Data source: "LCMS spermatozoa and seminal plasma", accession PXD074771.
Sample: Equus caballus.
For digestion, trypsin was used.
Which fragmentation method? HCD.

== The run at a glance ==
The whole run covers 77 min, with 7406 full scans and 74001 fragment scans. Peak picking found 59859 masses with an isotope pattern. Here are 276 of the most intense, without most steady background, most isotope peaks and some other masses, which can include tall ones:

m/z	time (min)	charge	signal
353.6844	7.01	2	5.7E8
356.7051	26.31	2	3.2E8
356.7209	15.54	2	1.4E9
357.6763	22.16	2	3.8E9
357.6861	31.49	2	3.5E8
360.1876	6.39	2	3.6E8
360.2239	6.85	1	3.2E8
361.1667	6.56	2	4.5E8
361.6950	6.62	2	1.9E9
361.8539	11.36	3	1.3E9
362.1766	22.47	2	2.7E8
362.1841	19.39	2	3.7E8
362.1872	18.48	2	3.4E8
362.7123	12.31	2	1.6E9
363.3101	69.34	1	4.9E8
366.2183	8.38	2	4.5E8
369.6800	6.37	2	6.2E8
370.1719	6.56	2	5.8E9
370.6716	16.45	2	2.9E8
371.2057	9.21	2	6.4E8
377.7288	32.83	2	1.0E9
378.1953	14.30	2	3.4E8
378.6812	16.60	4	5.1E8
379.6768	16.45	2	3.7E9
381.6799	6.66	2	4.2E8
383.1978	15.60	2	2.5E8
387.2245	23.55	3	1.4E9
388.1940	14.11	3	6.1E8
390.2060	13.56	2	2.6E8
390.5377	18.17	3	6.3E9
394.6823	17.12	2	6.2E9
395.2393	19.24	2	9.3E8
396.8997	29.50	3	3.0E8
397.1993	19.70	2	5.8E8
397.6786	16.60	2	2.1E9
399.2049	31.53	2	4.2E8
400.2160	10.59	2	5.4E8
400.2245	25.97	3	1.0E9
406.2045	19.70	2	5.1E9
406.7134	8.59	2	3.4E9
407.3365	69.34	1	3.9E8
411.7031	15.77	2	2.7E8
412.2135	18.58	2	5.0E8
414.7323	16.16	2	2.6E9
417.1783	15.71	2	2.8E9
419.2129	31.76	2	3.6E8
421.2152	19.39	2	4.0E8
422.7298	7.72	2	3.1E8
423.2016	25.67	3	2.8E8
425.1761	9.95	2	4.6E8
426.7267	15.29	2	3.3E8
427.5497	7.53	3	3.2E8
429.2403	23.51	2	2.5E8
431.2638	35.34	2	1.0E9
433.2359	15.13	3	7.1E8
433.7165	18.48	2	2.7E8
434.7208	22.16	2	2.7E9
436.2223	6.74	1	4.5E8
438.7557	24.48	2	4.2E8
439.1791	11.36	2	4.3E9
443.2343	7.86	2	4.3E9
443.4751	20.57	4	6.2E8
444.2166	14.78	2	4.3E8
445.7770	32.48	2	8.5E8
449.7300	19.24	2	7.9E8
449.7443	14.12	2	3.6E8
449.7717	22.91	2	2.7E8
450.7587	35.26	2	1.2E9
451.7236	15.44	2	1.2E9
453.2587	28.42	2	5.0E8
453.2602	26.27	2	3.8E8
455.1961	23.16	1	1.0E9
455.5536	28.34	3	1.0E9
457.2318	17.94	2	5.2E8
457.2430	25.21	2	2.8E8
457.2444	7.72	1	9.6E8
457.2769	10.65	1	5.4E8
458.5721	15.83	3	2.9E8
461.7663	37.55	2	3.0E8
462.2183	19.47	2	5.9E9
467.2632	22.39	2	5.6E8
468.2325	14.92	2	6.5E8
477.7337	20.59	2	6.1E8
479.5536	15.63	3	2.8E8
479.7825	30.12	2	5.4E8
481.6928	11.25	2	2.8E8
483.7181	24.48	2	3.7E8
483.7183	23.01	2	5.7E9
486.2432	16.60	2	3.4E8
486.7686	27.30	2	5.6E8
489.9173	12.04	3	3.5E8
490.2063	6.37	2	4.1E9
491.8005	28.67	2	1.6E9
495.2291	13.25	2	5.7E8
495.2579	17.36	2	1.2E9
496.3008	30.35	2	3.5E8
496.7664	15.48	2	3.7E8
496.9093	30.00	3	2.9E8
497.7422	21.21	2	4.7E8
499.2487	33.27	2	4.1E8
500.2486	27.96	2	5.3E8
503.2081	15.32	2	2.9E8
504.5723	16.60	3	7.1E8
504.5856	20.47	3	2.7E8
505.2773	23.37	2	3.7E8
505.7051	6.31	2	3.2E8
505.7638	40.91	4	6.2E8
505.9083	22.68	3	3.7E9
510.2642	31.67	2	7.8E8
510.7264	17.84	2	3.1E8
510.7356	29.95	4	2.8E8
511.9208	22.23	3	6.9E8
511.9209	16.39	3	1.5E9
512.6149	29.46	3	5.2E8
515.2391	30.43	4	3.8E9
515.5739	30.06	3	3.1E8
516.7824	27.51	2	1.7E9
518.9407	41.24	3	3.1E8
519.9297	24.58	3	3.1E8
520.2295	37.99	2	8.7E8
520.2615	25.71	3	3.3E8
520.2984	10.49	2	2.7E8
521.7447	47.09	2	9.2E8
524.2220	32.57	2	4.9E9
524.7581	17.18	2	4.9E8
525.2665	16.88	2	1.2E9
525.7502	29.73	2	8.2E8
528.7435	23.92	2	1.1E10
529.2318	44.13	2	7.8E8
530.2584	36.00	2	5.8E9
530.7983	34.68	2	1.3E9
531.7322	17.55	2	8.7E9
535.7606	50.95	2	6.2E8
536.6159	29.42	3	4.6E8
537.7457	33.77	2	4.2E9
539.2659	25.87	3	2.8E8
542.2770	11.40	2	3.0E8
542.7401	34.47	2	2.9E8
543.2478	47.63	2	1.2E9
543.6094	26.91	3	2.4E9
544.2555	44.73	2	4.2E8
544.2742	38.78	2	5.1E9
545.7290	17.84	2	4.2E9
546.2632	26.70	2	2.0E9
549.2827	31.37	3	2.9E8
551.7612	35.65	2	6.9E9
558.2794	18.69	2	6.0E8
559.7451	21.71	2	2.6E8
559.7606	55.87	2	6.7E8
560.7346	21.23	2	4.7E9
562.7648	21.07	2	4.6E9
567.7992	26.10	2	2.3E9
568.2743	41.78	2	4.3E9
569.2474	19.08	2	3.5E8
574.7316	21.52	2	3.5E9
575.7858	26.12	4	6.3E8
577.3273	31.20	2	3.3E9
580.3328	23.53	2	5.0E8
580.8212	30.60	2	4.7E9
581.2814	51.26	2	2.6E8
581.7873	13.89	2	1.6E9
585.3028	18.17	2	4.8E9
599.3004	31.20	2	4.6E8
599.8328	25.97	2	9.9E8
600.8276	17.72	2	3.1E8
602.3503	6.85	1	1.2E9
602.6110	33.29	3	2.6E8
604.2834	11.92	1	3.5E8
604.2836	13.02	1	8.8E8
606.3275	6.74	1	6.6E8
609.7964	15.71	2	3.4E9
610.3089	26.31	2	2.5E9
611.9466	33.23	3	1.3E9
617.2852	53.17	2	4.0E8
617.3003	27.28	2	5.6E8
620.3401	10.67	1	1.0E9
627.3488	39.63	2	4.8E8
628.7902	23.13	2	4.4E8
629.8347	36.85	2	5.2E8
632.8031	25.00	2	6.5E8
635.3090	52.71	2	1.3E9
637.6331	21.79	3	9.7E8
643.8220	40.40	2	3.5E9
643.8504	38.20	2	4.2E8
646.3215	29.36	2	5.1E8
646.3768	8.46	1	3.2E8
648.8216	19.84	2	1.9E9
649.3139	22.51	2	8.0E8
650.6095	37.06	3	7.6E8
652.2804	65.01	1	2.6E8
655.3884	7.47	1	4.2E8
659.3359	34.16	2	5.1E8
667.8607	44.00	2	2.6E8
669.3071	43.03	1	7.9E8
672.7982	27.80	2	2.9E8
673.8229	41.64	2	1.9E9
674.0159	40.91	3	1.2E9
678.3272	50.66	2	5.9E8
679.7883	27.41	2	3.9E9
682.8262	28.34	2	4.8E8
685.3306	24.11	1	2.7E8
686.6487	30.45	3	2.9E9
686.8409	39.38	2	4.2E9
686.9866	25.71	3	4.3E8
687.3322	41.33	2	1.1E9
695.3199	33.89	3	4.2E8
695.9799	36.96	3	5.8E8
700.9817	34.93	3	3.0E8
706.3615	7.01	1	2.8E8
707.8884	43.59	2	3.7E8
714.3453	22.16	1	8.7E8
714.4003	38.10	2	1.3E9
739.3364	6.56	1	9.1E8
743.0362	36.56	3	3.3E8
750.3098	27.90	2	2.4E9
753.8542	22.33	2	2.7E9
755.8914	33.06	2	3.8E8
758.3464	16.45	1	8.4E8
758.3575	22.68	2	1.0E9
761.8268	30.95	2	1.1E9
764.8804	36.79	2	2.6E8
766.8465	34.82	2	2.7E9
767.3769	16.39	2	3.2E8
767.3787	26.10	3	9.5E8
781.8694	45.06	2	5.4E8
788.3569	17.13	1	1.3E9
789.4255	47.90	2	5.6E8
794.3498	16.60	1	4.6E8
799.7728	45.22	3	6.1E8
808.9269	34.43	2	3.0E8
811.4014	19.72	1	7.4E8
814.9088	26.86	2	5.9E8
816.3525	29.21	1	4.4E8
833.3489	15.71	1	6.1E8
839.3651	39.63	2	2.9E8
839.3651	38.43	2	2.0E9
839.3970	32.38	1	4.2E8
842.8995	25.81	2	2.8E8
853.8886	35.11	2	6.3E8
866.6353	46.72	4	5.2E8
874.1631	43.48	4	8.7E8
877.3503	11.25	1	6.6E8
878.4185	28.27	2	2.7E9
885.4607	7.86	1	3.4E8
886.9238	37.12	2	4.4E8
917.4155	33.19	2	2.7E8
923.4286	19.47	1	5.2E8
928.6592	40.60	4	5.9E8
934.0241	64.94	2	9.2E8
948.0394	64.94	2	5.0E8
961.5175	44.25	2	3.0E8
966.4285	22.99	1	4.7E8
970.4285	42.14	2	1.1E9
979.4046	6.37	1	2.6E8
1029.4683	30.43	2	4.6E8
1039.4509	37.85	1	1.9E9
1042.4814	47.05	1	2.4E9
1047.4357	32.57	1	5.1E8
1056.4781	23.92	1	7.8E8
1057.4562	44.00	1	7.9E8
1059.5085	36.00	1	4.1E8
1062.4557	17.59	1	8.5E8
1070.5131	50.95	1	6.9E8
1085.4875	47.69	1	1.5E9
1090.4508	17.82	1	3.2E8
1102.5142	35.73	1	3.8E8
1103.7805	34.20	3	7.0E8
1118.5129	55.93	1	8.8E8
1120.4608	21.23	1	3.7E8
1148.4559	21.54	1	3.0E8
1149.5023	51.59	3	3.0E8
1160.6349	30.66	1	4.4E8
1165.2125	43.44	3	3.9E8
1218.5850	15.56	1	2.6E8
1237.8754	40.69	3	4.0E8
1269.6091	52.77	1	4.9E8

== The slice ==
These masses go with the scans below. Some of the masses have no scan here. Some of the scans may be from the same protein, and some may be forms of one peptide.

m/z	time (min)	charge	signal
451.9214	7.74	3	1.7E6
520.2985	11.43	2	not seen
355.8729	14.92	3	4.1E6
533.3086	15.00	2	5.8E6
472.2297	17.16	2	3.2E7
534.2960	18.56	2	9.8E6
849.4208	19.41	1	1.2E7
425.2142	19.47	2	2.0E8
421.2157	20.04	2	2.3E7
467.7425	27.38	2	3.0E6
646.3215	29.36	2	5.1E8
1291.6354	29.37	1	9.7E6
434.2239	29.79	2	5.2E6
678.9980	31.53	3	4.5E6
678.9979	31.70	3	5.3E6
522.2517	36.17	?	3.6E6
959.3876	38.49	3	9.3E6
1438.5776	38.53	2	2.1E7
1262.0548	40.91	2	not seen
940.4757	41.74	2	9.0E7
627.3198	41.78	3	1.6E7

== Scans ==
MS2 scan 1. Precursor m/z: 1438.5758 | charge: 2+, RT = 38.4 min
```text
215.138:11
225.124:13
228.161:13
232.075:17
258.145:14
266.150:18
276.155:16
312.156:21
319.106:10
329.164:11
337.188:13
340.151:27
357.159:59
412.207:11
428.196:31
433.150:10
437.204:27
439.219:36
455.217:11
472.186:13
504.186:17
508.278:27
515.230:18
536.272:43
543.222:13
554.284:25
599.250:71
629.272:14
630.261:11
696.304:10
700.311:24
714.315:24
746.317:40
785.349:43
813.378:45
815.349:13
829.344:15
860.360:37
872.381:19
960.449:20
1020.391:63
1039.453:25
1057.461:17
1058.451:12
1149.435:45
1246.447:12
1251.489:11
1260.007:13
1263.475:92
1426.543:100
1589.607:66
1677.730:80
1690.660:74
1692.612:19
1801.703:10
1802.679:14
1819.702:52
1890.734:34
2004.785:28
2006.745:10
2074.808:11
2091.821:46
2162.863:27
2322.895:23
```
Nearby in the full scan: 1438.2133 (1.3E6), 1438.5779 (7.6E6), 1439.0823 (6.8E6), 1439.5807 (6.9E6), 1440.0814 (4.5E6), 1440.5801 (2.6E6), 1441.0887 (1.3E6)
Suggested sequence: ELDPVC[Carbamidomethyl]ASNAETYYNEC[Carbamidomethyl]NFC[Carbamidomethyl]YEK (near certain)
Annotated peaks: 215.138 (a2+) | 225.124 (b2-H2O+) | 232.075 (int C[Carbamidomethyl]A) | 258.145 (y2-H2O+) | 276.155 (y2+) | 312.156 (int DPV) | 319.106 (int C[Carbamidomethyl]AS) | 340.151 (b3-H2O+) | 357.159 (int PVC[Carbamidomethyl]) | 428.196 (int PVC[Carbamidomethyl]A) | 433.150 (int C[Carbamidomethyl]ASN) | 437.204 (b4-H2O+) | 439.219 (y3+) | 455.217 (b4+) | 472.186 (int DPVC[Carbamidomethyl]) | 515.230 (int PVC[Carbamidomethyl]AS) | 536.272 (b5-H2O+) | 554.284 (b5+) | 599.250 (y4+) | 629.272 (int PVC[Carbamidomethyl]ASN) | 696.304 (b6-H2O+) | 714.315 (b6+) | 746.317 (y5+) | 785.349 (b7+) | 860.360 (y6+) | 872.381 (b8+) | 1020.391 (y7+) | 1039.453 (b10-H2O+) | 1057.461 (b10+) | 1149.435 (y8+) | 1246.447 (y9-NH3+) | 1251.489 (y20-NH3++) | 1260.007 (y20++) | 1263.475 (y9+) | 1426.543 (y10+) | 1589.607 (y11+) | 1690.660 (y12+) | 1801.703 (y13-H2O+) | 1802.679 (y13-NH3+) | 1819.702 (y13+) | 1890.734 (y14+) | 2004.785 (y15+) | 2074.808 (y16-NH3+) | 2091.821 (y16+) | 2162.863 (y17+) | 2322.895 (y18+)

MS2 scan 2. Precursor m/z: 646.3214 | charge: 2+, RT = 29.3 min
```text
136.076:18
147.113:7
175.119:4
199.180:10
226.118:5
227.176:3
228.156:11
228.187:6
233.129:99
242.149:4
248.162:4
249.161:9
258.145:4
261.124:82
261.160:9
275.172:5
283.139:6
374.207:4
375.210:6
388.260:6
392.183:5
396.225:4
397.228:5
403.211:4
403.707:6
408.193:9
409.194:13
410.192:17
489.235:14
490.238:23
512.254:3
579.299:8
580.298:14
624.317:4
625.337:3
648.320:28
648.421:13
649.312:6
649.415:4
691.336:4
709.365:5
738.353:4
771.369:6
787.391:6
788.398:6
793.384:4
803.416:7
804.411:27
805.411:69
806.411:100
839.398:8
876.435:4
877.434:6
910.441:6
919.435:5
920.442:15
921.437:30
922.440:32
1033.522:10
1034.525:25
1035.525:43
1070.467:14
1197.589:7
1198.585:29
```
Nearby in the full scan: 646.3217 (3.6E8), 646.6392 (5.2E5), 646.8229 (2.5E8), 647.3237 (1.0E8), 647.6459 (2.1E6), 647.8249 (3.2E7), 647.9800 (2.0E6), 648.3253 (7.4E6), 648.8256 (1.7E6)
Suggested sequence: PYIDPQGIC[Carbamidomethyl]TK (near certain)
Annotated peaks: 136.076 (imm(Y)) | 147.113 (y1+) | 233.129 (a2+) | 248.162 (y2+) | 261.124 (b2+) | 283.139 (int PQG) | 374.207 (b3+) | 392.183 (int YID) | 396.225 (int PQGI) | 408.193 (y3+) | 489.235 (b4+) | 771.369 (b7+) | 803.416 (y7+)

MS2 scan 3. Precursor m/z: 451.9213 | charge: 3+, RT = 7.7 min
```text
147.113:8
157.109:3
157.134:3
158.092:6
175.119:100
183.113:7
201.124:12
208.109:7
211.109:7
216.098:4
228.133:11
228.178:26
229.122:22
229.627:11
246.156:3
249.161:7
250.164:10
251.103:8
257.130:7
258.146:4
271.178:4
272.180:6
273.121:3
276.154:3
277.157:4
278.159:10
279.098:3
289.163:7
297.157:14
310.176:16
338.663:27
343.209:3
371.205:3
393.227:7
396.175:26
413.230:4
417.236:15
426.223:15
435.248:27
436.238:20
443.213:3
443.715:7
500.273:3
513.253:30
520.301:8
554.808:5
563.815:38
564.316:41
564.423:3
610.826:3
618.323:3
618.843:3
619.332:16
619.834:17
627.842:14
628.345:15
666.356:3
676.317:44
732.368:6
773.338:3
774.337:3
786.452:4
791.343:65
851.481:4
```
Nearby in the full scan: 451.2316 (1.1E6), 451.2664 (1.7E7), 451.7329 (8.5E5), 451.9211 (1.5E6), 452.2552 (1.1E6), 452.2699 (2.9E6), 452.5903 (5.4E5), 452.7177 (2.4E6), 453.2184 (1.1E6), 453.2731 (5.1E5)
Suggested sequence: VQSPRPEVK[Carbamidomethyl]EK (toss-up) / VQSPRPE[Carbamidomethyl]VKEK (long shot)
The doubt is over which residue is modified.
Annotated peaks, taking the likeliest candidate: 147.113 (y1+) | 211.109 (b2-NH3+) | 228.133 (b2+) | 258.146 (y2-H2O+) | 276.154 (y2+) | 297.157 (b3-H2O+) | 520.301 (y8++) | 554.808 (y9-H2O++) | 563.815 (y9++) | 564.316 (y9++ isotope) | 618.843 (y10-H2O++) | 619.332 (y10-NH3++) | 619.834 (y10-NH3++ isotope) | 627.842 (y10++) | 628.345 (y10++ isotope)

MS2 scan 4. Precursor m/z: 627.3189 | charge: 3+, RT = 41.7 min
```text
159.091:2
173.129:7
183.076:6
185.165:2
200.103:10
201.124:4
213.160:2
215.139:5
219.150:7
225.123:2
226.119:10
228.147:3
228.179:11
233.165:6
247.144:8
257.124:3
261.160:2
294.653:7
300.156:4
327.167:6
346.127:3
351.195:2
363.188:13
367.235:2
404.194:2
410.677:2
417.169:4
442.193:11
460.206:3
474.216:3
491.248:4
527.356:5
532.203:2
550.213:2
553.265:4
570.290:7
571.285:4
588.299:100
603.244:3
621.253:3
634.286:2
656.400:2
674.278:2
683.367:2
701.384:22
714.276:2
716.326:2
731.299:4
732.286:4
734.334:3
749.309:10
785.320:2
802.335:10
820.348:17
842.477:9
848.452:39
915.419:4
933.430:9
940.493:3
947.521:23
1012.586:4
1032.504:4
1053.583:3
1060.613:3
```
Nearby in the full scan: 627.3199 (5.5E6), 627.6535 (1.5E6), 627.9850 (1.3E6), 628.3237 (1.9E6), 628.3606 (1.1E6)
Suggested sequence: AQGFTEDAIVFLPQTDK (near certain)
Annotated peaks: 183.076 (b2-NH3+) | 185.165 (int IV-CO) | 200.103 (b2+) | 213.160 (int IV) | 219.150 (int VF-CO) | 226.119 (int PQ) | 233.165 (int FL-CO) | 247.144 (int VF) | 257.124 (b3+) | 261.160 (int FL) | 294.653 (y5++) | 327.167 (int PQT) | 346.127 (int TED) | 351.195 (y6++) | 363.188 (y3+) | 404.194 (b4+) | 442.193 (int PQTD) | 474.216 (y4-NH3+) | 491.248 (y4+) | 570.290 (y5-H2O+) | 588.299 (y5+) | 634.286 (b6+) | 683.367 (y6-H2O+) | 701.384 (y6+) | 731.299 (b7-H2O+) | 732.286 (b7-NH3+) | 749.309 (b7+) | 802.335 (b8-H2O+) | 820.348 (b8+) | 848.452 (y7+) | 915.419 (b9-H2O+) | 933.430 (b9+) | 947.521 (y8+) | 1032.504 (b10+) | 1060.613 (y9+)
Probable second peptide in the scan: ELGIWEPLAVK/2 at m/z 627.86, with 300.156 (b3+) | 527.356 (y5+) | 656.400 (y6+) | 842.477 (y7+) | 1012.586 (y9+)

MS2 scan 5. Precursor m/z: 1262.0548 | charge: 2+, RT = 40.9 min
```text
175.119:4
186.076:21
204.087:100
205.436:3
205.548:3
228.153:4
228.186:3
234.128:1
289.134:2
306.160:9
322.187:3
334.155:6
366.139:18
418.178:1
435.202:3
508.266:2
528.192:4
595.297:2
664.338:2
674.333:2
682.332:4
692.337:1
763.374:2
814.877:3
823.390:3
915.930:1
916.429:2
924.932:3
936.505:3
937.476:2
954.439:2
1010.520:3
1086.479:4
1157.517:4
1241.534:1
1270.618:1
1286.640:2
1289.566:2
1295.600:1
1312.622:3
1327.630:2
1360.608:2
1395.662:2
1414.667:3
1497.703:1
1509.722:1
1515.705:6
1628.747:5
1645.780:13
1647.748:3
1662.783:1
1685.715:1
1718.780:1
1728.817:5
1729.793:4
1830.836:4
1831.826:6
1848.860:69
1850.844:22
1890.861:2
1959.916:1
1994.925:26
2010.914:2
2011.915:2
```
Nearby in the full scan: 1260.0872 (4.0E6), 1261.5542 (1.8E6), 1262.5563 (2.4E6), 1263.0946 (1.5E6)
Suggested sequence: WFTSGLASN[Glycan:HexNAc2Hex2Fuc1]SSWFR via the M+1 peak (very likely)
Annotated peaks: 175.119 (y1+) | 186.076 (oxonium HexNAc-H2O) | 204.087 (oxonium HexNAc) | 306.160 (a2+) | 322.187 (y2+) | 334.155 (b2+) | 366.139 (oxonium HexHexNAc) | 435.202 (b3+) | 508.266 (y3+) | 528.192 (oxonium Hex2HexNAc) | 595.297 (y4+) | 674.333 (b6-H2O+) | 682.332 (y5+) | 692.337 (b6+) | 763.374 (b7+) | 823.390 (Y0++) | 924.932 (Y1++) | 954.439 (y8+) | 1295.600 (y12-NH3+) | 1312.622 (y12+) | 1645.780 (Y0+) | 1848.860 (Y1+) | 1994.925 (Y1+Fuc+)

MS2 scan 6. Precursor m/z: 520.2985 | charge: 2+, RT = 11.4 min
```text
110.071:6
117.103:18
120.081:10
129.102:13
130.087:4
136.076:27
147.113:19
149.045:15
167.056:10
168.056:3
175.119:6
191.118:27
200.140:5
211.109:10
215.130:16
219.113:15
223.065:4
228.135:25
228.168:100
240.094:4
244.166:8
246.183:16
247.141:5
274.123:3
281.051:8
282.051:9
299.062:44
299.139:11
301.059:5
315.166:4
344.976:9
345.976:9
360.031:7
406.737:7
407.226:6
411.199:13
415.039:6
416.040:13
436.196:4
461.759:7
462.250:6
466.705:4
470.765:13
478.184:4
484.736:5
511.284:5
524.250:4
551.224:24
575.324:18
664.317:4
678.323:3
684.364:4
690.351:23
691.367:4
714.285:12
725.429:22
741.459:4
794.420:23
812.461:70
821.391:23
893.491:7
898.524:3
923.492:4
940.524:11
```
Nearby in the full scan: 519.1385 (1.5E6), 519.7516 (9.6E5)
Suggested sequence: VQSPRPEVK (near certain)
Annotated peaks: 129.102 (y1-H2O+) | 130.087 (y1-NH3+) | 147.113 (y1+) | 200.140 (a2+) | 211.109 (b2-NH3+) | 228.135 (b2+) | 246.183 (y2+) | 315.166 (b3+) | 406.737 (y7++) | 461.759 (y8-H2O++) | 462.250 (y8-NH3++) | 470.765 (y8++) | 725.429 (y6+) | 794.420 (b7+) | 812.461 (y7+) | 893.491 (b8+) | 923.492 (y8-NH3+) | 940.524 (y8+)

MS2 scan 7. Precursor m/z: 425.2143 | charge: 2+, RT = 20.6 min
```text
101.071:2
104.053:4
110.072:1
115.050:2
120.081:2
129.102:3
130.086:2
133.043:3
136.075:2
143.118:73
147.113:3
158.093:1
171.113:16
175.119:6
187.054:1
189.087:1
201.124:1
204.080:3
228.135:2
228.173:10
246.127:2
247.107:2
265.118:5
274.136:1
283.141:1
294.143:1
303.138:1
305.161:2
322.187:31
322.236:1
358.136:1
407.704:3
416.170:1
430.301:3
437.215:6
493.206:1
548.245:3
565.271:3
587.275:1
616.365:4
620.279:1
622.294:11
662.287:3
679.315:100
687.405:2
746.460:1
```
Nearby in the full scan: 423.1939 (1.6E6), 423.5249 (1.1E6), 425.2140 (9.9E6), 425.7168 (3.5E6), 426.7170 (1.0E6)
Suggested sequence: GLGGQDFR (near certain)
Annotated peaks: 101.071 (imm(Q)) | 115.050 (int GG) | 120.081 (imm(F)) | 143.118 (a2+) | 158.093 (y1-NH3+) | 171.113 (b2+) | 175.119 (y1+) | 228.135 (b3+) | 274.136 (y4-H2O++) | 283.141 (y4++) | 303.138 (y5-NH3++) | 305.161 (y2-NH3+) | 322.187 (y2+) | 358.136 (int GGQD) | 437.215 (y3+) | 548.245 (y4-NH3+) | 565.271 (y4+) | 622.294 (y5+) | 662.287 (y6-NH3+) | 679.315 (y6+)

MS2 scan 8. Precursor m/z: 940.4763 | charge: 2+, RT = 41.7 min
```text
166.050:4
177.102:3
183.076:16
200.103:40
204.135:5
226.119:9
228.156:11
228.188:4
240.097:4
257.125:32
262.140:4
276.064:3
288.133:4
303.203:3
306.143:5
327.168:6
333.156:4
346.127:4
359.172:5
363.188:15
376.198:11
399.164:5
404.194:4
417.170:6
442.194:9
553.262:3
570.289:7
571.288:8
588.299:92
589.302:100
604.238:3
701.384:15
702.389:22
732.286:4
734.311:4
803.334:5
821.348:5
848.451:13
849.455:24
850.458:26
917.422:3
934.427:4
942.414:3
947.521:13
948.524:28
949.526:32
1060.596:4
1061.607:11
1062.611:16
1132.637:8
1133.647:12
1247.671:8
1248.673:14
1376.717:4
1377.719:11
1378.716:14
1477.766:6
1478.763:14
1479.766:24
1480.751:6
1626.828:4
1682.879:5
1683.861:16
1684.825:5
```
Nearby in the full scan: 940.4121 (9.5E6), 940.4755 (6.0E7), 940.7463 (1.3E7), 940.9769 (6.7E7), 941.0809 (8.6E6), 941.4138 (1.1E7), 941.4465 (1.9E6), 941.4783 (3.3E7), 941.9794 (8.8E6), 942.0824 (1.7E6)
Same neutral mass as scan 4, in a different charge state and at about the same time. Recurring here: that scan's b3+, b4+, y3+, y5+, y6+, y7+, y8+ and y9+.
Suggested sequence: AQGFTEDAIVFLPQTDK (near certain)
Annotated peaks: 183.076 (b2-NH3+) | 200.103 (b2+) | 240.097 (b3-NH3+) | 257.125 (b3+) | 262.140 (y2+) | 288.133 (int GFT-H2O) | 306.143 (int GFT) | 327.168 (int PQT) | 333.156 (int QGF) | 346.127 (int TED) | 363.188 (y3+) | 376.198 (a4+) | 404.194 (b4+) | 442.194 (int PQTD) | 570.289 (y5-H2O+) | 588.299 (y5+) | 701.384 (y6+) | 732.286 (b7-NH3+) | 848.451 (y7+) | 947.521 (y8+) | 1060.596 (y9+)

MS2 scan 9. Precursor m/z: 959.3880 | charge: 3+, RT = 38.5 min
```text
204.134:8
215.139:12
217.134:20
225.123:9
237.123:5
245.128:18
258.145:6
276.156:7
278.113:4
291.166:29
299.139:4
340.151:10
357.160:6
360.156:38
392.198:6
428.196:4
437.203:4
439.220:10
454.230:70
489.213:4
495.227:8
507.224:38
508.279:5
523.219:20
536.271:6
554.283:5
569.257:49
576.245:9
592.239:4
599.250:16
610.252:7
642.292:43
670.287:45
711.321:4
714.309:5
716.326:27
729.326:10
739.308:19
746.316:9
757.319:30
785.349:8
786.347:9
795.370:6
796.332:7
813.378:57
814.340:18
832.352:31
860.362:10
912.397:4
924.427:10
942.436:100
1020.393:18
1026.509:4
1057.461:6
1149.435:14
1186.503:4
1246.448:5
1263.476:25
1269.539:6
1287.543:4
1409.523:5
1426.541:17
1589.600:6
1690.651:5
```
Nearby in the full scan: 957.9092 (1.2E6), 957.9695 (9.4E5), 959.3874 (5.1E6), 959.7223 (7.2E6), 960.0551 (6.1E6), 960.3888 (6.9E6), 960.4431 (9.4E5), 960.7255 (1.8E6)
The same neutral mass as scan 1, at another charge and at about the same time. Shared peaks include scan 1's y5+, y6+, y7+, y8+, y9+, y10+, y11+ and y12+.
Suggested sequence: ELDPVC[Carbamidomethyl]ASNAETYYNEC[Carbamidomethyl]NFC[Carbamidomethyl]YEK (near certain)
Annotated peaks: 215.139 (a2+) | 225.123 (b2-H2O+) | 258.145 (y2-H2O+) | 276.156 (y2+) | 340.151 (b3-H2O+) | 357.160 (int PVC[Carbamidomethyl]) | 428.196 (int PVC[Carbamidomethyl]A) | 437.203 (b4-H2O+) | 439.220 (y3+) | 536.271 (b5-H2O+) | 554.283 (b5+) | 599.250 (y4+) | 714.309 (b6+) | 746.316 (y5+) | 785.349 (b7+) | 860.362 (y6+) | 1020.393 (y7+) | 1057.461 (b10+) | 1149.435 (y8+) | 1186.503 (b11+) | 1246.448 (y9-NH3+) | 1263.476 (y9+) | 1269.539 (b12-H2O+) | 1287.543 (b12+) | 1409.523 (y10-NH3+) | 1426.541 (y10+) | 1589.600 (y11+) | 1690.651 (y12+)

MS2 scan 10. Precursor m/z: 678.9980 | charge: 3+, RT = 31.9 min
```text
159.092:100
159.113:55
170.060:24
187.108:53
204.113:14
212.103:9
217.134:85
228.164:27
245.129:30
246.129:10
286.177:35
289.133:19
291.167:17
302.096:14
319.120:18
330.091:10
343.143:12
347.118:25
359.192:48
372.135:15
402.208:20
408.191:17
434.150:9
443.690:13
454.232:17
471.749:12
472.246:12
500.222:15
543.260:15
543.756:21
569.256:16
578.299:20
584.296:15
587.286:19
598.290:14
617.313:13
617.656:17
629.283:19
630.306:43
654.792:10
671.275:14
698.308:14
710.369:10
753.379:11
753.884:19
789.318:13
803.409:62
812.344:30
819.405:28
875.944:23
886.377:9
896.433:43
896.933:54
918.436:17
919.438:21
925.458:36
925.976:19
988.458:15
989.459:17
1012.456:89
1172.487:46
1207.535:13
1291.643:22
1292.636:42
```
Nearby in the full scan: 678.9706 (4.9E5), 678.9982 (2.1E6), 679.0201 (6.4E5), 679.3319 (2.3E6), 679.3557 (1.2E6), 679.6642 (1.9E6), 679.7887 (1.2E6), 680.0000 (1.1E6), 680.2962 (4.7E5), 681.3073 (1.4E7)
Suggested sequence: FPPNC[Carbamidomethyl]KPYIDPQGIC[Carbamidomethyl]TK (very likely)
Annotated peaks: 217.134 (a2+) | 245.129 (b2+) | 402.208 (y7++) | 408.191 (y3+) | 578.299 (y5+) | 710.369 (y12++) | 803.409 (y7+) | 918.436 (y8+) | 1291.643 (y11+)
Probable second peptide in the scan: WC[Carbamidomethyl]SLNEDYSGK/2 at m/z 679.79, with 291.167 (y3+) | 347.118 (b2+) | 434.150 (b3+) | 454.232 (y4+) | 569.256 (y5+) | 812.344 (y7+) | 1012.456 (y9+) | 1172.487 (y10+)

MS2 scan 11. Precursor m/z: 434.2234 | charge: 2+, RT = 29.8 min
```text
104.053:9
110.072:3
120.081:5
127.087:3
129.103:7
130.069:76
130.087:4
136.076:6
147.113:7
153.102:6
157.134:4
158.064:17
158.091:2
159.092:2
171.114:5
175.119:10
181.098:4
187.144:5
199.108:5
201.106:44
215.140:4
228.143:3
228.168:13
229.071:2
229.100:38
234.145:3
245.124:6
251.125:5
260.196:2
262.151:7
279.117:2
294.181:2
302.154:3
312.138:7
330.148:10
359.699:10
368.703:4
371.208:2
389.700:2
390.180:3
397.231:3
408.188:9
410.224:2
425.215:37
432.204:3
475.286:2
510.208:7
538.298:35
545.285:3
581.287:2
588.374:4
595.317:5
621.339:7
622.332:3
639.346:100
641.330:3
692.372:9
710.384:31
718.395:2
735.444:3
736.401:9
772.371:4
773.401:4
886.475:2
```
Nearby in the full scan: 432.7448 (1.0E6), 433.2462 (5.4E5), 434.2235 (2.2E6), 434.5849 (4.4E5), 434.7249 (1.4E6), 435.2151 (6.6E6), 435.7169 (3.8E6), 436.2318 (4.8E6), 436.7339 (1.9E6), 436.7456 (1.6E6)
Suggested sequence: [Delta:H(2)C(2)]-MATLYSR (very likely)
Annotated peaks: 104.053 (imm(M)) | 130.069 (a1+) | 136.076 (imm(Y)) | 158.064 (b1+) | 158.091 (y1-NH3+) | 175.119 (y1+) | 187.144 (int TL-CO) | 201.106 (a2+) | 215.140 (int TL) | 229.100 (b2+) | 245.124 (y2-NH3+) | 262.151 (y2+) | 302.154 (a3+) | 312.138 (b3-H2O+) | 330.148 (b3+) | 408.188 (y3-NH3+) | 425.215 (y3+) | 538.298 (y4+) | 621.339 (y5-H2O+) | 639.346 (y5+) | 692.372 (y6-H2O+) | 710.384 (y6+)

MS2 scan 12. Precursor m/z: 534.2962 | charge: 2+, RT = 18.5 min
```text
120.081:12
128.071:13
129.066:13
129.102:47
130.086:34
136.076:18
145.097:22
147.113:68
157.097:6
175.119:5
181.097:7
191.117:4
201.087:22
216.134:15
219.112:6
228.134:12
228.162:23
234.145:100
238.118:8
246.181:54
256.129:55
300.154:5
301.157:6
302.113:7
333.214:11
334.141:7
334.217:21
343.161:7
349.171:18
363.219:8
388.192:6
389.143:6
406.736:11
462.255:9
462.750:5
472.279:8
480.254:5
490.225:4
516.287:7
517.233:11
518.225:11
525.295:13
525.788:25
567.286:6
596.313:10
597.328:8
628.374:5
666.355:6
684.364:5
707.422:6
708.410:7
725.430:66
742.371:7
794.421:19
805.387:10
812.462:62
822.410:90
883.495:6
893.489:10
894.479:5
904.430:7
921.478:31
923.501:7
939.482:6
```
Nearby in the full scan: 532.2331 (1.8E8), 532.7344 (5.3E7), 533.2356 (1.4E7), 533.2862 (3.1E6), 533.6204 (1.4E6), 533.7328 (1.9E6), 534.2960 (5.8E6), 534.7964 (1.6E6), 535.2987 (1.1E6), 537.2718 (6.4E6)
Compared with scan 6, this peptide measures about 28.00 Da heavier. Shared peaks include that scan's y1+, y2+, y6+, y7+ and y7++. Shifted by that mass: scan 6's b2+ to 256.129, b3+ to 343.161, b7+ to 822.410, b8+ to 921.478.
Suggested sequence: [Formyl]-VQSPRPEVK (very likely)
Annotated peaks: 128.071 (b1+) | 129.102 (y1-H2O+) | 130.086 (y1-NH3+) | 147.113 (y1+) | 228.134 (a2+) | 238.118 (b2-H2O+) | 246.181 (y2+) | 256.129 (b2+) | 343.161 (b3+) | 363.219 (y6++) | 406.736 (y7++) | 462.255 (y8-NH3++) | 472.279 (y4+) | 480.254 (int PRPE) | 525.295 (prec-H2O++) | 525.788 (prec-NH3++) | 596.313 (b5+) | 628.374 (y5+) | 707.422 (y6-H2O+) | 708.410 (y6-NH3+) | 725.430 (y6+) | 805.387 (b7-NH3+) | 812.462 (y7+) | 822.410 (b7+) | 893.489 (a8+) | 921.478 (b8+) | 923.501 (y8-NH3+)

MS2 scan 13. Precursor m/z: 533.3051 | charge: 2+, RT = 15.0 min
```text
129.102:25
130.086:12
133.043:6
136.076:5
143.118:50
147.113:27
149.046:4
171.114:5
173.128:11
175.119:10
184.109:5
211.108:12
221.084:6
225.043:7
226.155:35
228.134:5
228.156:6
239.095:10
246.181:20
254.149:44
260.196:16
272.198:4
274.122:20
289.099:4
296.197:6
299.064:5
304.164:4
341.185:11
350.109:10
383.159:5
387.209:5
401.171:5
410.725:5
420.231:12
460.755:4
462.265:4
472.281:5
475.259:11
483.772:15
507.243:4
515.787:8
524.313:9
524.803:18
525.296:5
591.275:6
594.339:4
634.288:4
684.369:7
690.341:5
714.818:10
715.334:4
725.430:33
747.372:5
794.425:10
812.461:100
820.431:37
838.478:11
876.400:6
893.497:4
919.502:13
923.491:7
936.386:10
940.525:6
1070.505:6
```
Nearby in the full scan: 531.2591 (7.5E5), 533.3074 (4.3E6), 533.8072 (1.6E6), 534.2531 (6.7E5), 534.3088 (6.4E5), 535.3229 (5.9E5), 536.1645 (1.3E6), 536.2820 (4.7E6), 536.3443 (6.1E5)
Compared with scan 6, the neutral mass is about 26.01 Da heavier. Recurring here: scan 6's y1+, y2+, y6+, y7+ and y8+. Shifted by that mass: scan 6's b2+ to 254.149, b3+ to 341.185, b7+ to 820.431, b8+ to 919.502.
Suggested sequence: [Delta:H(2)C(2)]-VQSPRPEVK (likely)
Annotated peaks: 129.102 (y1-H2O+) | 130.086 (y1-NH3+) | 147.113 (y1+) | 226.155 (a2+) | 246.181 (y2+) | 254.149 (b2+) | 341.185 (b3+) | 410.725 (b7++) | 420.231 (b4-H2O+) | 472.281 (y4+) | 524.803 (prec-NH3++) | 594.339 (b5+) | 725.430 (y6+) | 812.461 (y7+) | 820.431 (b7+) | 919.502 (b8+) | 923.491 (y8-NH3+) | 940.525 (y8+)

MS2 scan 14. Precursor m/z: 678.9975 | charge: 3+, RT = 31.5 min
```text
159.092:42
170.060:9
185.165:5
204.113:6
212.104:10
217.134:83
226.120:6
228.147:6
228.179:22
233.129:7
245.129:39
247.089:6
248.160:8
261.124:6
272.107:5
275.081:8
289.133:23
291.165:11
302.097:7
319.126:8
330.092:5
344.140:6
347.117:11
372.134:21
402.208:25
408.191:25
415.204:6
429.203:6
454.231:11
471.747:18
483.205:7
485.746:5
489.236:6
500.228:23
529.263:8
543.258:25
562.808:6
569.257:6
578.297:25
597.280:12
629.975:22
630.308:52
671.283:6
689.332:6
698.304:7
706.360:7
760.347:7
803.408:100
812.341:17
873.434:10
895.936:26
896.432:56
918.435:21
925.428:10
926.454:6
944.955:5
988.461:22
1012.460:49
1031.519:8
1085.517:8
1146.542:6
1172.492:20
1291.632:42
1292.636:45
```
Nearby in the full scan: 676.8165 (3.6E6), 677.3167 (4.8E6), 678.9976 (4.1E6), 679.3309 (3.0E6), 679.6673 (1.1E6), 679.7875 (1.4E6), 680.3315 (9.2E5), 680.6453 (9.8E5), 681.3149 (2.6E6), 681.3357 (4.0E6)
The same precursor as scan 10 and at about the same time. Shared peaks include scan 10's b2+, y3+, y5+, y7+, y7++, y8+ and y11+.
Suggested sequence: FPPNC[Carbamidomethyl]KPYIDPQGIC[Carbamidomethyl]TK (near certain)
Annotated peaks: 217.134 (a2+) | 245.129 (b2+) | 248.160 (y2+) | 372.134 (int PNC[Carbamidomethyl]) | 402.208 (y7++) | 408.191 (y3+) | 489.236 (int PYID) | 500.228 (int PNC[Carbamidomethyl]K) | 578.297 (y5+) | 597.280 (int PPNC[Carbamidomethyl]K) | 629.975 (y16+++) | 689.332 (y6-NH3+) | 706.360 (y6+) | 760.347 (int PNC[Carbamidomethyl]KPY) | 803.408 (y7+) | 895.936 (y15++) | 918.435 (y8+) | 1031.519 (y9+) | 1291.632 (y11+) | 1292.636 (y11+ isotope)
Probable second peptide in the scan: WC[Carbamidomethyl]SLNEDYSGK/2 at m/z 679.79, with 291.165 (y3+) | 347.117 (b2+) | 454.231 (y4+) | 569.257 (y5+) | 698.304 (y6+) | 812.341 (y7+) | 925.428 (y8+) | 1012.460 (y9+) | 1172.492 (y10+)

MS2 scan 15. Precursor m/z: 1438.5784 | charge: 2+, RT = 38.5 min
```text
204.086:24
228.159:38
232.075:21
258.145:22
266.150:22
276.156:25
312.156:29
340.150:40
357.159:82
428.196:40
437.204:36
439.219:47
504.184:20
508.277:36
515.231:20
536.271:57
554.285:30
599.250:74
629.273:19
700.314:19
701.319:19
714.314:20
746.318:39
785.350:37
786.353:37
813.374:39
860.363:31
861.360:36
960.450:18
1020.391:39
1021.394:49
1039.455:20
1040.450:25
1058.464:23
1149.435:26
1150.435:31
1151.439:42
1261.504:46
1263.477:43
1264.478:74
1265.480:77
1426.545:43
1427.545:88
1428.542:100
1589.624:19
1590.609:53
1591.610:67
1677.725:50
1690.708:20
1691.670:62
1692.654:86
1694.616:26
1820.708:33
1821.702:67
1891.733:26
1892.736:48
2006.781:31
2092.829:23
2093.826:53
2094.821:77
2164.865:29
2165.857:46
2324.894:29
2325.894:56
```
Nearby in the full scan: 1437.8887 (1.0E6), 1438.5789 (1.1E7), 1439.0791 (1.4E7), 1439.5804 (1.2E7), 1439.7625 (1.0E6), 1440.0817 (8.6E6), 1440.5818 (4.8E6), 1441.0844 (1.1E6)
Same neutral mass as scan 9, at another charge and at about the same time. The peaks in common include scan 9's y3+, y4+, y5+, y6+, y7+, y8+, y9+ and y10+.
Suggested sequence: ELDPVC[Carbamidomethyl]ASNAETYYNEC[Carbamidomethyl]NFC[Carbamidomethyl]YEK (near certain)
Annotated peaks: 258.145 (y2-H2O+) | 276.156 (y2+) | 312.156 (int DPV) | 340.150 (b3-H2O+) | 357.159 (int PVC[Carbamidomethyl]) | 428.196 (int PVC[Carbamidomethyl]A) | 437.204 (b4-H2O+) | 439.219 (y3+) | 515.231 (int PVC[Carbamidomethyl]AS) | 536.271 (b5-H2O+) | 554.285 (b5+) | 599.250 (y4+) | 629.273 (int PVC[Carbamidomethyl]ASN) | 714.314 (b6+) | 746.318 (y5+) | 785.350 (b7+) | 786.353 (b7+ isotope) | 860.363 (y6+) | 1020.391 (y7+) | 1021.394 (y7+ isotope) | 1039.455 (b10-H2O+) | 1040.450 (b10-H2O+ isotope) | 1149.435 (y8+) | 1150.435 (y8+ isotope) | 1151.439 (y8+ 2nd isotope) | 1263.477 (y9+) | 1426.545 (y10+)

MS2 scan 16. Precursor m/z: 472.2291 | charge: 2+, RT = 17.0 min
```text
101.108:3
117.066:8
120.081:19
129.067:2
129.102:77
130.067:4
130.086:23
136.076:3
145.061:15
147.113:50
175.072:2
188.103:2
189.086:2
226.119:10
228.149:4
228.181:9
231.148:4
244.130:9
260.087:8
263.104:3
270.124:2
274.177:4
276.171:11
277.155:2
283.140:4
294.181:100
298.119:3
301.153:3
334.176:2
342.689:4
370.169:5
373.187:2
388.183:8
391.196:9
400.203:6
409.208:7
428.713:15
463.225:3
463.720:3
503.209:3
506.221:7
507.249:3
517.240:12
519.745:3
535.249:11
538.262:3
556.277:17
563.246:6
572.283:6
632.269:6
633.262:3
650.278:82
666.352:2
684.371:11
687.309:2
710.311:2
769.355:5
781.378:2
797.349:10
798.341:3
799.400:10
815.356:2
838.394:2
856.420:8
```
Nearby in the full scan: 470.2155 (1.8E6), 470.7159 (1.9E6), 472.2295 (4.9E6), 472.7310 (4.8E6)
Suggested sequence: SGDKFDFK (near certain)
Annotated peaks: 101.108 (imm(K)) | 117.066 (a2+) | 120.081 (imm(F)) | 129.102 (y1-H2O+) | 130.086 (y1-NH3+) | 145.061 (b2+) | 147.113 (y1+) | 244.130 (int DK) | 260.087 (b3+) | 263.104 (int FD) | 276.171 (y2-H2O+) | 277.155 (y2-NH3+) | 294.181 (y2+) | 301.153 (int GDK) | 334.176 (y5-NH3++) | 342.689 (y5++) | 370.169 (b4-H2O+) | 388.183 (b4+) | 391.196 (y3-H2O+) | 400.203 (y6++) | 409.208 (y3+) | 428.713 (y7++) | 463.225 (prec-H2O++) | 463.720 (prec-NH3++) | 506.221 (int DKFD) | 517.240 (b5-H2O+) | 535.249 (b5+) | 538.262 (y4-H2O+) | 556.277 (y4+) | 632.269 (b6-H2O+) | 650.278 (b6+) | 684.371 (y5+) | 769.355 (a7+) | 797.349 (b7+) | 799.400 (y6+) | 856.420 (y7+)

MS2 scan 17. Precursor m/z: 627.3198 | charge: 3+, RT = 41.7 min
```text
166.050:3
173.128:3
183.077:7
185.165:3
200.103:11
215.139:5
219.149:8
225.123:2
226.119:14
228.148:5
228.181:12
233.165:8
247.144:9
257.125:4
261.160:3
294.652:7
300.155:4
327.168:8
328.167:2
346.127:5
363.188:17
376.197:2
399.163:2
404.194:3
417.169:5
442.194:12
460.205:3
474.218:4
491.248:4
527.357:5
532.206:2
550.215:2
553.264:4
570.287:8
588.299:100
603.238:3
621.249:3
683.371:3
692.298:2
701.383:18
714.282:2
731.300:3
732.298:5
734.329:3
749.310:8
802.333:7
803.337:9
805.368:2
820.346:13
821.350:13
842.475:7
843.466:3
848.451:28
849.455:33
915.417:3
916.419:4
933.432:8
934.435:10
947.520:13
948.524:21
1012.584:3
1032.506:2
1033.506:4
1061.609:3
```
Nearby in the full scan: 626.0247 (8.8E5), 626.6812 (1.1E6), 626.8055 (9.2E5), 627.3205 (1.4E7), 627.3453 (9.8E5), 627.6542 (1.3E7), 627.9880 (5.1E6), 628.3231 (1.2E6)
The same neutral mass as scan 8, at another charge and at about the same time. Recurring here: scan 8's b2+, b3+, b4+, y3+, y5+, y6+, y7+ and y8+.
Suggested sequence: AQGFTEDAIVFLPQTDK (near certain)
Annotated peaks: 183.077 (b2-NH3+) | 200.103 (b2+) | 219.149 (int VF-CO) | 226.119 (int PQ) | 233.165 (int FL-CO) | 247.144 (int VF) | 257.125 (b3+) | 261.160 (int FL) | 294.652 (y5++) | 327.168 (int PQT) | 346.127 (int TED) | 363.188 (y3+) | 376.197 (a4+) | 404.194 (b4+) | 442.194 (int PQTD) | 474.218 (y4-NH3+) | 491.248 (y4+) | 570.287 (y5-H2O+) | 588.299 (y5+) | 683.371 (y6-H2O+) | 701.383 (y6+) | 731.300 (b7-H2O+) | 749.310 (b7+) | 802.333 (b8-H2O+) | 820.346 (b8+) | 821.350 (b8+ isotope) | 848.451 (y7+) | 915.417 (b9-H2O+) | 933.432 (b9+) | 947.520 (y8+) | 1032.506 (b10+)
Probable second peptide in the scan: ELGIWEPLAVK/2 at m/z 627.86, with 300.155 (b3+) | 527.357 (y5+) | 842.475 (y7+) | 1012.584 (y9+)

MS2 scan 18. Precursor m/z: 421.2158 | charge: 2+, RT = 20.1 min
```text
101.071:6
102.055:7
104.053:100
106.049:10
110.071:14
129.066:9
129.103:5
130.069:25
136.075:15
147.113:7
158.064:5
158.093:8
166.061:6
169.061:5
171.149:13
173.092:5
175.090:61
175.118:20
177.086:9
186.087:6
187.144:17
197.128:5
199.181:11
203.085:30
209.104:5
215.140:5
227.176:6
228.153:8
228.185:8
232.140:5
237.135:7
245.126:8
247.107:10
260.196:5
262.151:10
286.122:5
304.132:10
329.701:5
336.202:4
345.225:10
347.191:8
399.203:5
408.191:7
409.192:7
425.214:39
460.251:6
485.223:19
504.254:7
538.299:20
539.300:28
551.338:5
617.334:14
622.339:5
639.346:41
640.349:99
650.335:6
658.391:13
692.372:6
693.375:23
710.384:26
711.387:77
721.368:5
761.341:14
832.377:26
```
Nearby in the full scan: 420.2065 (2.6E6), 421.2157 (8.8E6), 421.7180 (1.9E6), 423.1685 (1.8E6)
Against scan 11, the neutral mass is about 26.02 Da lighter. The peaks in common include that scan's y1+, y2+, y3+, y4+, y5+ and y6+. Shifted by that mass: scan 11's b2+ to 203.085, b3+ to 304.132.
Suggested sequence: MATLYSR (near certain)
Annotated peaks: 104.053 (imm(M)) | 136.075 (imm(Y)) | 158.093 (y1-NH3+) | 173.092 (int AT) | 175.090 (a2+) | 175.118 (y1+) | 187.144 (int TL-CO) | 197.128 (int TL-H2O) | 203.085 (b2+) | 215.140 (int TL) | 245.126 (y2-NH3+) | 262.151 (y2+) | 286.122 (b3-H2O+) | 304.132 (b3+) | 399.203 (b4-H2O+) | 408.191 (y3-NH3+) | 425.214 (y3+) | 538.299 (y4+) | 639.346 (y5+) | 692.372 (y6-H2O+) | 710.384 (y6+)

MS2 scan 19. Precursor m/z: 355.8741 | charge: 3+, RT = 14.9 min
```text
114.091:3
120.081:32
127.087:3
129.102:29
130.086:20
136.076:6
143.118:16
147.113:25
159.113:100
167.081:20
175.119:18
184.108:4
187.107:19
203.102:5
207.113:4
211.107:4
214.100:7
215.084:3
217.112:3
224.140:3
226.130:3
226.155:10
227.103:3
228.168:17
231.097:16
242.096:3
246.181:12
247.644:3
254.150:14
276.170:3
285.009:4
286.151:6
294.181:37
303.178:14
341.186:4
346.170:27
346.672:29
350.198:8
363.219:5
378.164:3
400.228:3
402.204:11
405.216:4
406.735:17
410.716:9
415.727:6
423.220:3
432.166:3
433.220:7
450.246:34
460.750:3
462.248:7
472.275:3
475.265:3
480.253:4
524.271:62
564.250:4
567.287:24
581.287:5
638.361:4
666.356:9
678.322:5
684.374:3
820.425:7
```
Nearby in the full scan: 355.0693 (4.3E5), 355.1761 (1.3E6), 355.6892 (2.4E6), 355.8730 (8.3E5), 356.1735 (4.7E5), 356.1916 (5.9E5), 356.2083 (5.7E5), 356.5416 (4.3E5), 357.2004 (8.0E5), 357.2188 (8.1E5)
Relative to scan 6, the neutral mass is about 26.02 Da heavier. Shared peaks include scan 6's y1+, y2+ and y7++. Moved by the same mass: that scan's b2+ to 254.150, b3+ to 341.186, b7+ to 820.425.
Suggested sequence: [Delta:H(2)C(2)]-VQSPRPEVK (very likely)
Annotated peaks: 129.102 (y1-H2O+) | 130.086 (y1-NH3+) | 147.113 (y1+) | 226.155 (a2+) | 228.168 (y2-H2O+) | 246.181 (y2+) | 254.150 (b2+) | 341.186 (b3+) | 350.198 (prec-NH3+++) | 363.219 (y6++) | 402.204 (b7-NH3++) | 406.735 (y7++) | 410.716 (b7++) | 462.248 (y8-NH3++) | 472.275 (y4+) | 820.425 (b7+)

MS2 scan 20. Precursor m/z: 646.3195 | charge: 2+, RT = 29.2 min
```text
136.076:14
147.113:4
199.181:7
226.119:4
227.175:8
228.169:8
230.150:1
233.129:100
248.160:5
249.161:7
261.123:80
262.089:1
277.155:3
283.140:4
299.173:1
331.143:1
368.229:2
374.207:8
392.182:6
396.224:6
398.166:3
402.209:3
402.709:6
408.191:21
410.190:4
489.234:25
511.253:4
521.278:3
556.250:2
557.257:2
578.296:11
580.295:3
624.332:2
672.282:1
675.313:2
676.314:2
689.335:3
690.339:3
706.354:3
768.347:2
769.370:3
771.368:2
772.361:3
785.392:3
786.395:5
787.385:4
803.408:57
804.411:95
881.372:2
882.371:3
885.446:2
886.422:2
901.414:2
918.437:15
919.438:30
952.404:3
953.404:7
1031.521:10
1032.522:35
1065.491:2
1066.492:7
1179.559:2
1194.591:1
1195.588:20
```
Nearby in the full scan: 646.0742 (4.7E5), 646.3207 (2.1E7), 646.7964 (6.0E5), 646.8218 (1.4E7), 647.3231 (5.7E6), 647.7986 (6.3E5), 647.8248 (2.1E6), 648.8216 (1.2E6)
The same precursor as scan 2 and at about the same time. The peaks in common include scan 2's b2+, b3+, b4+, b7+, y1+, y2+, y3+ and y7+.
Suggested sequence: PYIDPQGIC[Carbamidomethyl]TK (near certain)
Annotated peaks: 136.076 (imm(Y)) | 147.113 (y1+) | 226.119 (int PQ) | 230.150 (y2-H2O+) | 233.129 (a2+) | 248.160 (y2+) | 249.161 (int YI-CO) | 261.123 (b2+) | 277.155 (int YI) | 283.140 (int PQG) | 299.173 (int QGI) | 331.143 (int GIC[Carbamidomethyl]) | 374.207 (b3+) | 392.182 (int YID) | 396.224 (int PQGI) | 398.166 (int DPQG) | 402.209 (y7++) | 408.191 (y3+) | 489.234 (b4+) | 521.278 (y4+) | 578.296 (y5+) | 689.335 (y6-NH3+) | 706.354 (y6+) | 771.368 (b7+) | 785.392 (y7-H2O+) | 803.408 (y7+) | 901.414 (y8-NH3+) | 918.437 (y8+) | 1031.521 (y9+) | 1194.591 (y10+)

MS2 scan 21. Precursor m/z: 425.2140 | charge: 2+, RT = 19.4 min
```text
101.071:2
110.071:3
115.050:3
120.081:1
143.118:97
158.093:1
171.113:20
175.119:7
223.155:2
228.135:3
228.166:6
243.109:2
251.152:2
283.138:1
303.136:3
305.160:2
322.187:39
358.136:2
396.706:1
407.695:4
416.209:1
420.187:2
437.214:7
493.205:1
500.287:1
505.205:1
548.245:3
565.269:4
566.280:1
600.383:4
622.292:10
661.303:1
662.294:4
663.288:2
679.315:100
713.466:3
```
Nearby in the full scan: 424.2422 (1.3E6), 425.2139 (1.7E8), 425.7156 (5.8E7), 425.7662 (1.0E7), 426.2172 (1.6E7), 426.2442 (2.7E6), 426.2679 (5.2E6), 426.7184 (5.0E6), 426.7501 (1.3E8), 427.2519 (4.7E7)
Same precursor as scan 7. The peaks in common include scan 7's b3+, y1+, y2+, y3+, y4+, y4++, y5+ and y6+.
Suggested sequence: GLGGQDFR (near certain)
Annotated peaks: 101.071 (imm(Q)) | 115.050 (int GG) | 120.081 (imm(F)) | 143.118 (a2+) | 158.093 (y1-NH3+) | 171.113 (b2+) | 175.119 (y1+) | 228.135 (b3+) | 243.109 (int GGQ) | 283.138 (y4++) | 303.136 (y5-NH3++) | 305.160 (y2-NH3+) | 322.187 (y2+) | 358.136 (int GGQD) | 396.706 (y7++) | 416.209 (prec-H2O++) | 420.187 (y3-NH3+) | 437.214 (y3+) | 548.245 (y4-NH3+) | 565.269 (y4+) | 622.292 (y5+) | 661.303 (y6-H2O+) | 662.294 (y6-NH3+) | 679.315 (y6+)

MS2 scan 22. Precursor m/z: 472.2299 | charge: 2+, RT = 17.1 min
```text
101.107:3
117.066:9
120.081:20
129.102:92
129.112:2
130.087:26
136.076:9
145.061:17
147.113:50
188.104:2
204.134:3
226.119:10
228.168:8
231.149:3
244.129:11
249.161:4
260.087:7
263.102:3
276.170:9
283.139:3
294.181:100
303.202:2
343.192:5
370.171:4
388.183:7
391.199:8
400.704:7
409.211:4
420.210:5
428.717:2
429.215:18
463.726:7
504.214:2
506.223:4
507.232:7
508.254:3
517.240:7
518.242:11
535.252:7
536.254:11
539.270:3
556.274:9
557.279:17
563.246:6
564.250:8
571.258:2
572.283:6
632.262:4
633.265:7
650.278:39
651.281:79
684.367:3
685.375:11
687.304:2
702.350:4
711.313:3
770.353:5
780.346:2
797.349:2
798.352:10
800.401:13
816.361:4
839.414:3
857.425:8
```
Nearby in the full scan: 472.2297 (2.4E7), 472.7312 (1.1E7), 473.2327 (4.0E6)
Same precursor as scan 16 and at about the same time. Recurring here: that scan's b6+, b7+, y1+, y2+, y3+, y4+, y5+ and y7++.
Suggested sequence: SGDKFDFK (near certain)
Annotated peaks: 101.107 (imm(K)) | 117.066 (a2+) | 120.081 (imm(F)) | 129.102 (y1-H2O+) | 130.087 (y1-NH3+) | 145.061 (b2+) | 147.113 (y1+) | 244.129 (int DK) | 260.087 (b3+) | 263.102 (int FD) | 276.170 (y2-H2O+) | 294.181 (y2+) | 370.171 (b4-H2O+) | 388.183 (b4+) | 391.199 (y3-H2O+) | 409.211 (y3+) | 428.717 (y7++) | 506.223 (int DKFD) | 517.240 (b5-H2O+) | 535.252 (b5+) | 556.274 (y4+) | 632.262 (b6-H2O+) | 650.278 (b6+) | 684.367 (y5+) | 797.349 (b7+)

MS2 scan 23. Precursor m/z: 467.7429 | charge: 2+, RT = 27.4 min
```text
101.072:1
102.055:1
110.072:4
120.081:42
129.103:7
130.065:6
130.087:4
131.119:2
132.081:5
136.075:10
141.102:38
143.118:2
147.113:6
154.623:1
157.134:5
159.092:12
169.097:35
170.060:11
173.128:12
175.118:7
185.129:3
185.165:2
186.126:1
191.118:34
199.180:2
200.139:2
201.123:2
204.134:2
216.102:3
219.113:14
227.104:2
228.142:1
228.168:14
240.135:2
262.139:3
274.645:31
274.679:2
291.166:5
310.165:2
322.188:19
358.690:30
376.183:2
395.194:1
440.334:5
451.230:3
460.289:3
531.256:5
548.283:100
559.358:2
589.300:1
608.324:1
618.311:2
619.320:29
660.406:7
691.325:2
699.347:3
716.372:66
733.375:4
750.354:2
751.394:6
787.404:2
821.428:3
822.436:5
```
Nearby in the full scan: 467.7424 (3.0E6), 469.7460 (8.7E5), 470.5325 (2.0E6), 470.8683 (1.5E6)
Suggested sequence: FAPAPEFR (near certain)
Annotated peaks: 102.055 (imm(E)) | 120.081 (imm(F)) | 141.102 (int AP-CO) | 169.097 (int AP) | 175.118 (y1+) | 191.118 (a2+) | 219.113 (b2+) | 227.104 (int PE) | 240.135 (int APA) | 274.645 (y4++) | 310.165 (y5++) | 322.188 (y2+) | 358.690 (y6++) | 395.194 (int PAPE) | 451.230 (y3+) | 531.256 (y4-NH3+) | 548.283 (y4+) | 619.320 (y5+) | 699.347 (y6-NH3+) | 716.372 (y6+) | 787.404 (y7+)

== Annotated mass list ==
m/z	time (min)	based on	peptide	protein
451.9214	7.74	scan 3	VQSPRPEVK[Carbamidomethyl]EK (only a guess)	PTGDS, if the peptide is right
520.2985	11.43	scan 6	VQSPRPEVK	PTGDS
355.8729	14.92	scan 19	[Delta:H(2)C(2)]-VQSPRPEVK	PTGDS
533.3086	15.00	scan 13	[Delta:H(2)C(2)]-VQSPRPEVK (uncertain)	PTGDS, if the peptide is right
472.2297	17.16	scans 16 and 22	SGDKFDFK	Kazal-like domain-containing protein (A0A9L0SPG5)
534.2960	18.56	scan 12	[Formyl]-VQSPRPEVK	PTGDS
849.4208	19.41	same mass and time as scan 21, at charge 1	GLGGQDFR	PTGDS
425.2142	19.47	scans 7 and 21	GLGGQDFR	PTGDS
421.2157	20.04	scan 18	MATLYSR	PTGDS
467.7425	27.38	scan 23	FAPAPEFR	Kazal-like domain-containing protein (A0A9L0SPG5)
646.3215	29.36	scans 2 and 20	PYIDPQGIC[Carbamidomethyl]TK	Kazal-like domain-containing protein (A0A9L0SPG5)
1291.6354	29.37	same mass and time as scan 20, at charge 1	PYIDPQGIC[Carbamidomethyl]TK	Kazal-like domain-containing protein (A0A9L0SPG5)
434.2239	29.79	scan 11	[Delta:H(2)C(2)]-MATLYSR	PTGDS
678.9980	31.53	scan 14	FPPNC[Carbamidomethyl]KPYIDPQGIC[Carbamidomethyl]TK	Kazal-like domain-containing protein (A0A9L0SPG5)
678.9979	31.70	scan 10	FPPNC[Carbamidomethyl]KPYIDPQGIC[Carbamidomethyl]TK	Kazal-like domain-containing protein (A0A9L0SPG5)
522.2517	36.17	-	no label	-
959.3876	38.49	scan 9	ELDPVC[Carbamidomethyl]ASNAETYYNEC[Carbamidomethyl]NFC[Carbamidomethyl]YEK	Kazal-like domain-containing protein (A0A9L0SPG5)
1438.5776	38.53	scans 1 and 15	ELDPVC[Carbamidomethyl]ASNAETYYNEC[Carbamidomethyl]NFC[Carbamidomethyl]YEK	Kazal-like domain-containing protein (A0A9L0SPG5)
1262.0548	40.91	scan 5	WFTSGLASN[Glycan:HexNAc2Hex2Fuc1]SSWFR via the M+1 peak	PTGDS
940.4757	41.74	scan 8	AQGFTEDAIVFLPQTDK	PTGDS
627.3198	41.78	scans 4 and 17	AQGFTEDAIVFLPQTDK	PTGDS

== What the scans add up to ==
- Scans 1, 2, 9, 10, 14, 15, 16, 20, 22 and 23: 5 peptides of Kazal-like domain-containing protein (LOC106781639, A0A9L0SPG5). These scans cover residues 26-73 and 76-83 of its 88 residues.
- Scans 4, 5, 6, 7, 8, 11, 12, 17, 18, 19 and 21: 5 peptides of Prostaglandin-H2 D-isomerase (PTGDS, O97921). These scans cover residues 43-56, 140-163 and 172-188 of its 194 residues. Scans 3 and 13 may belong here too.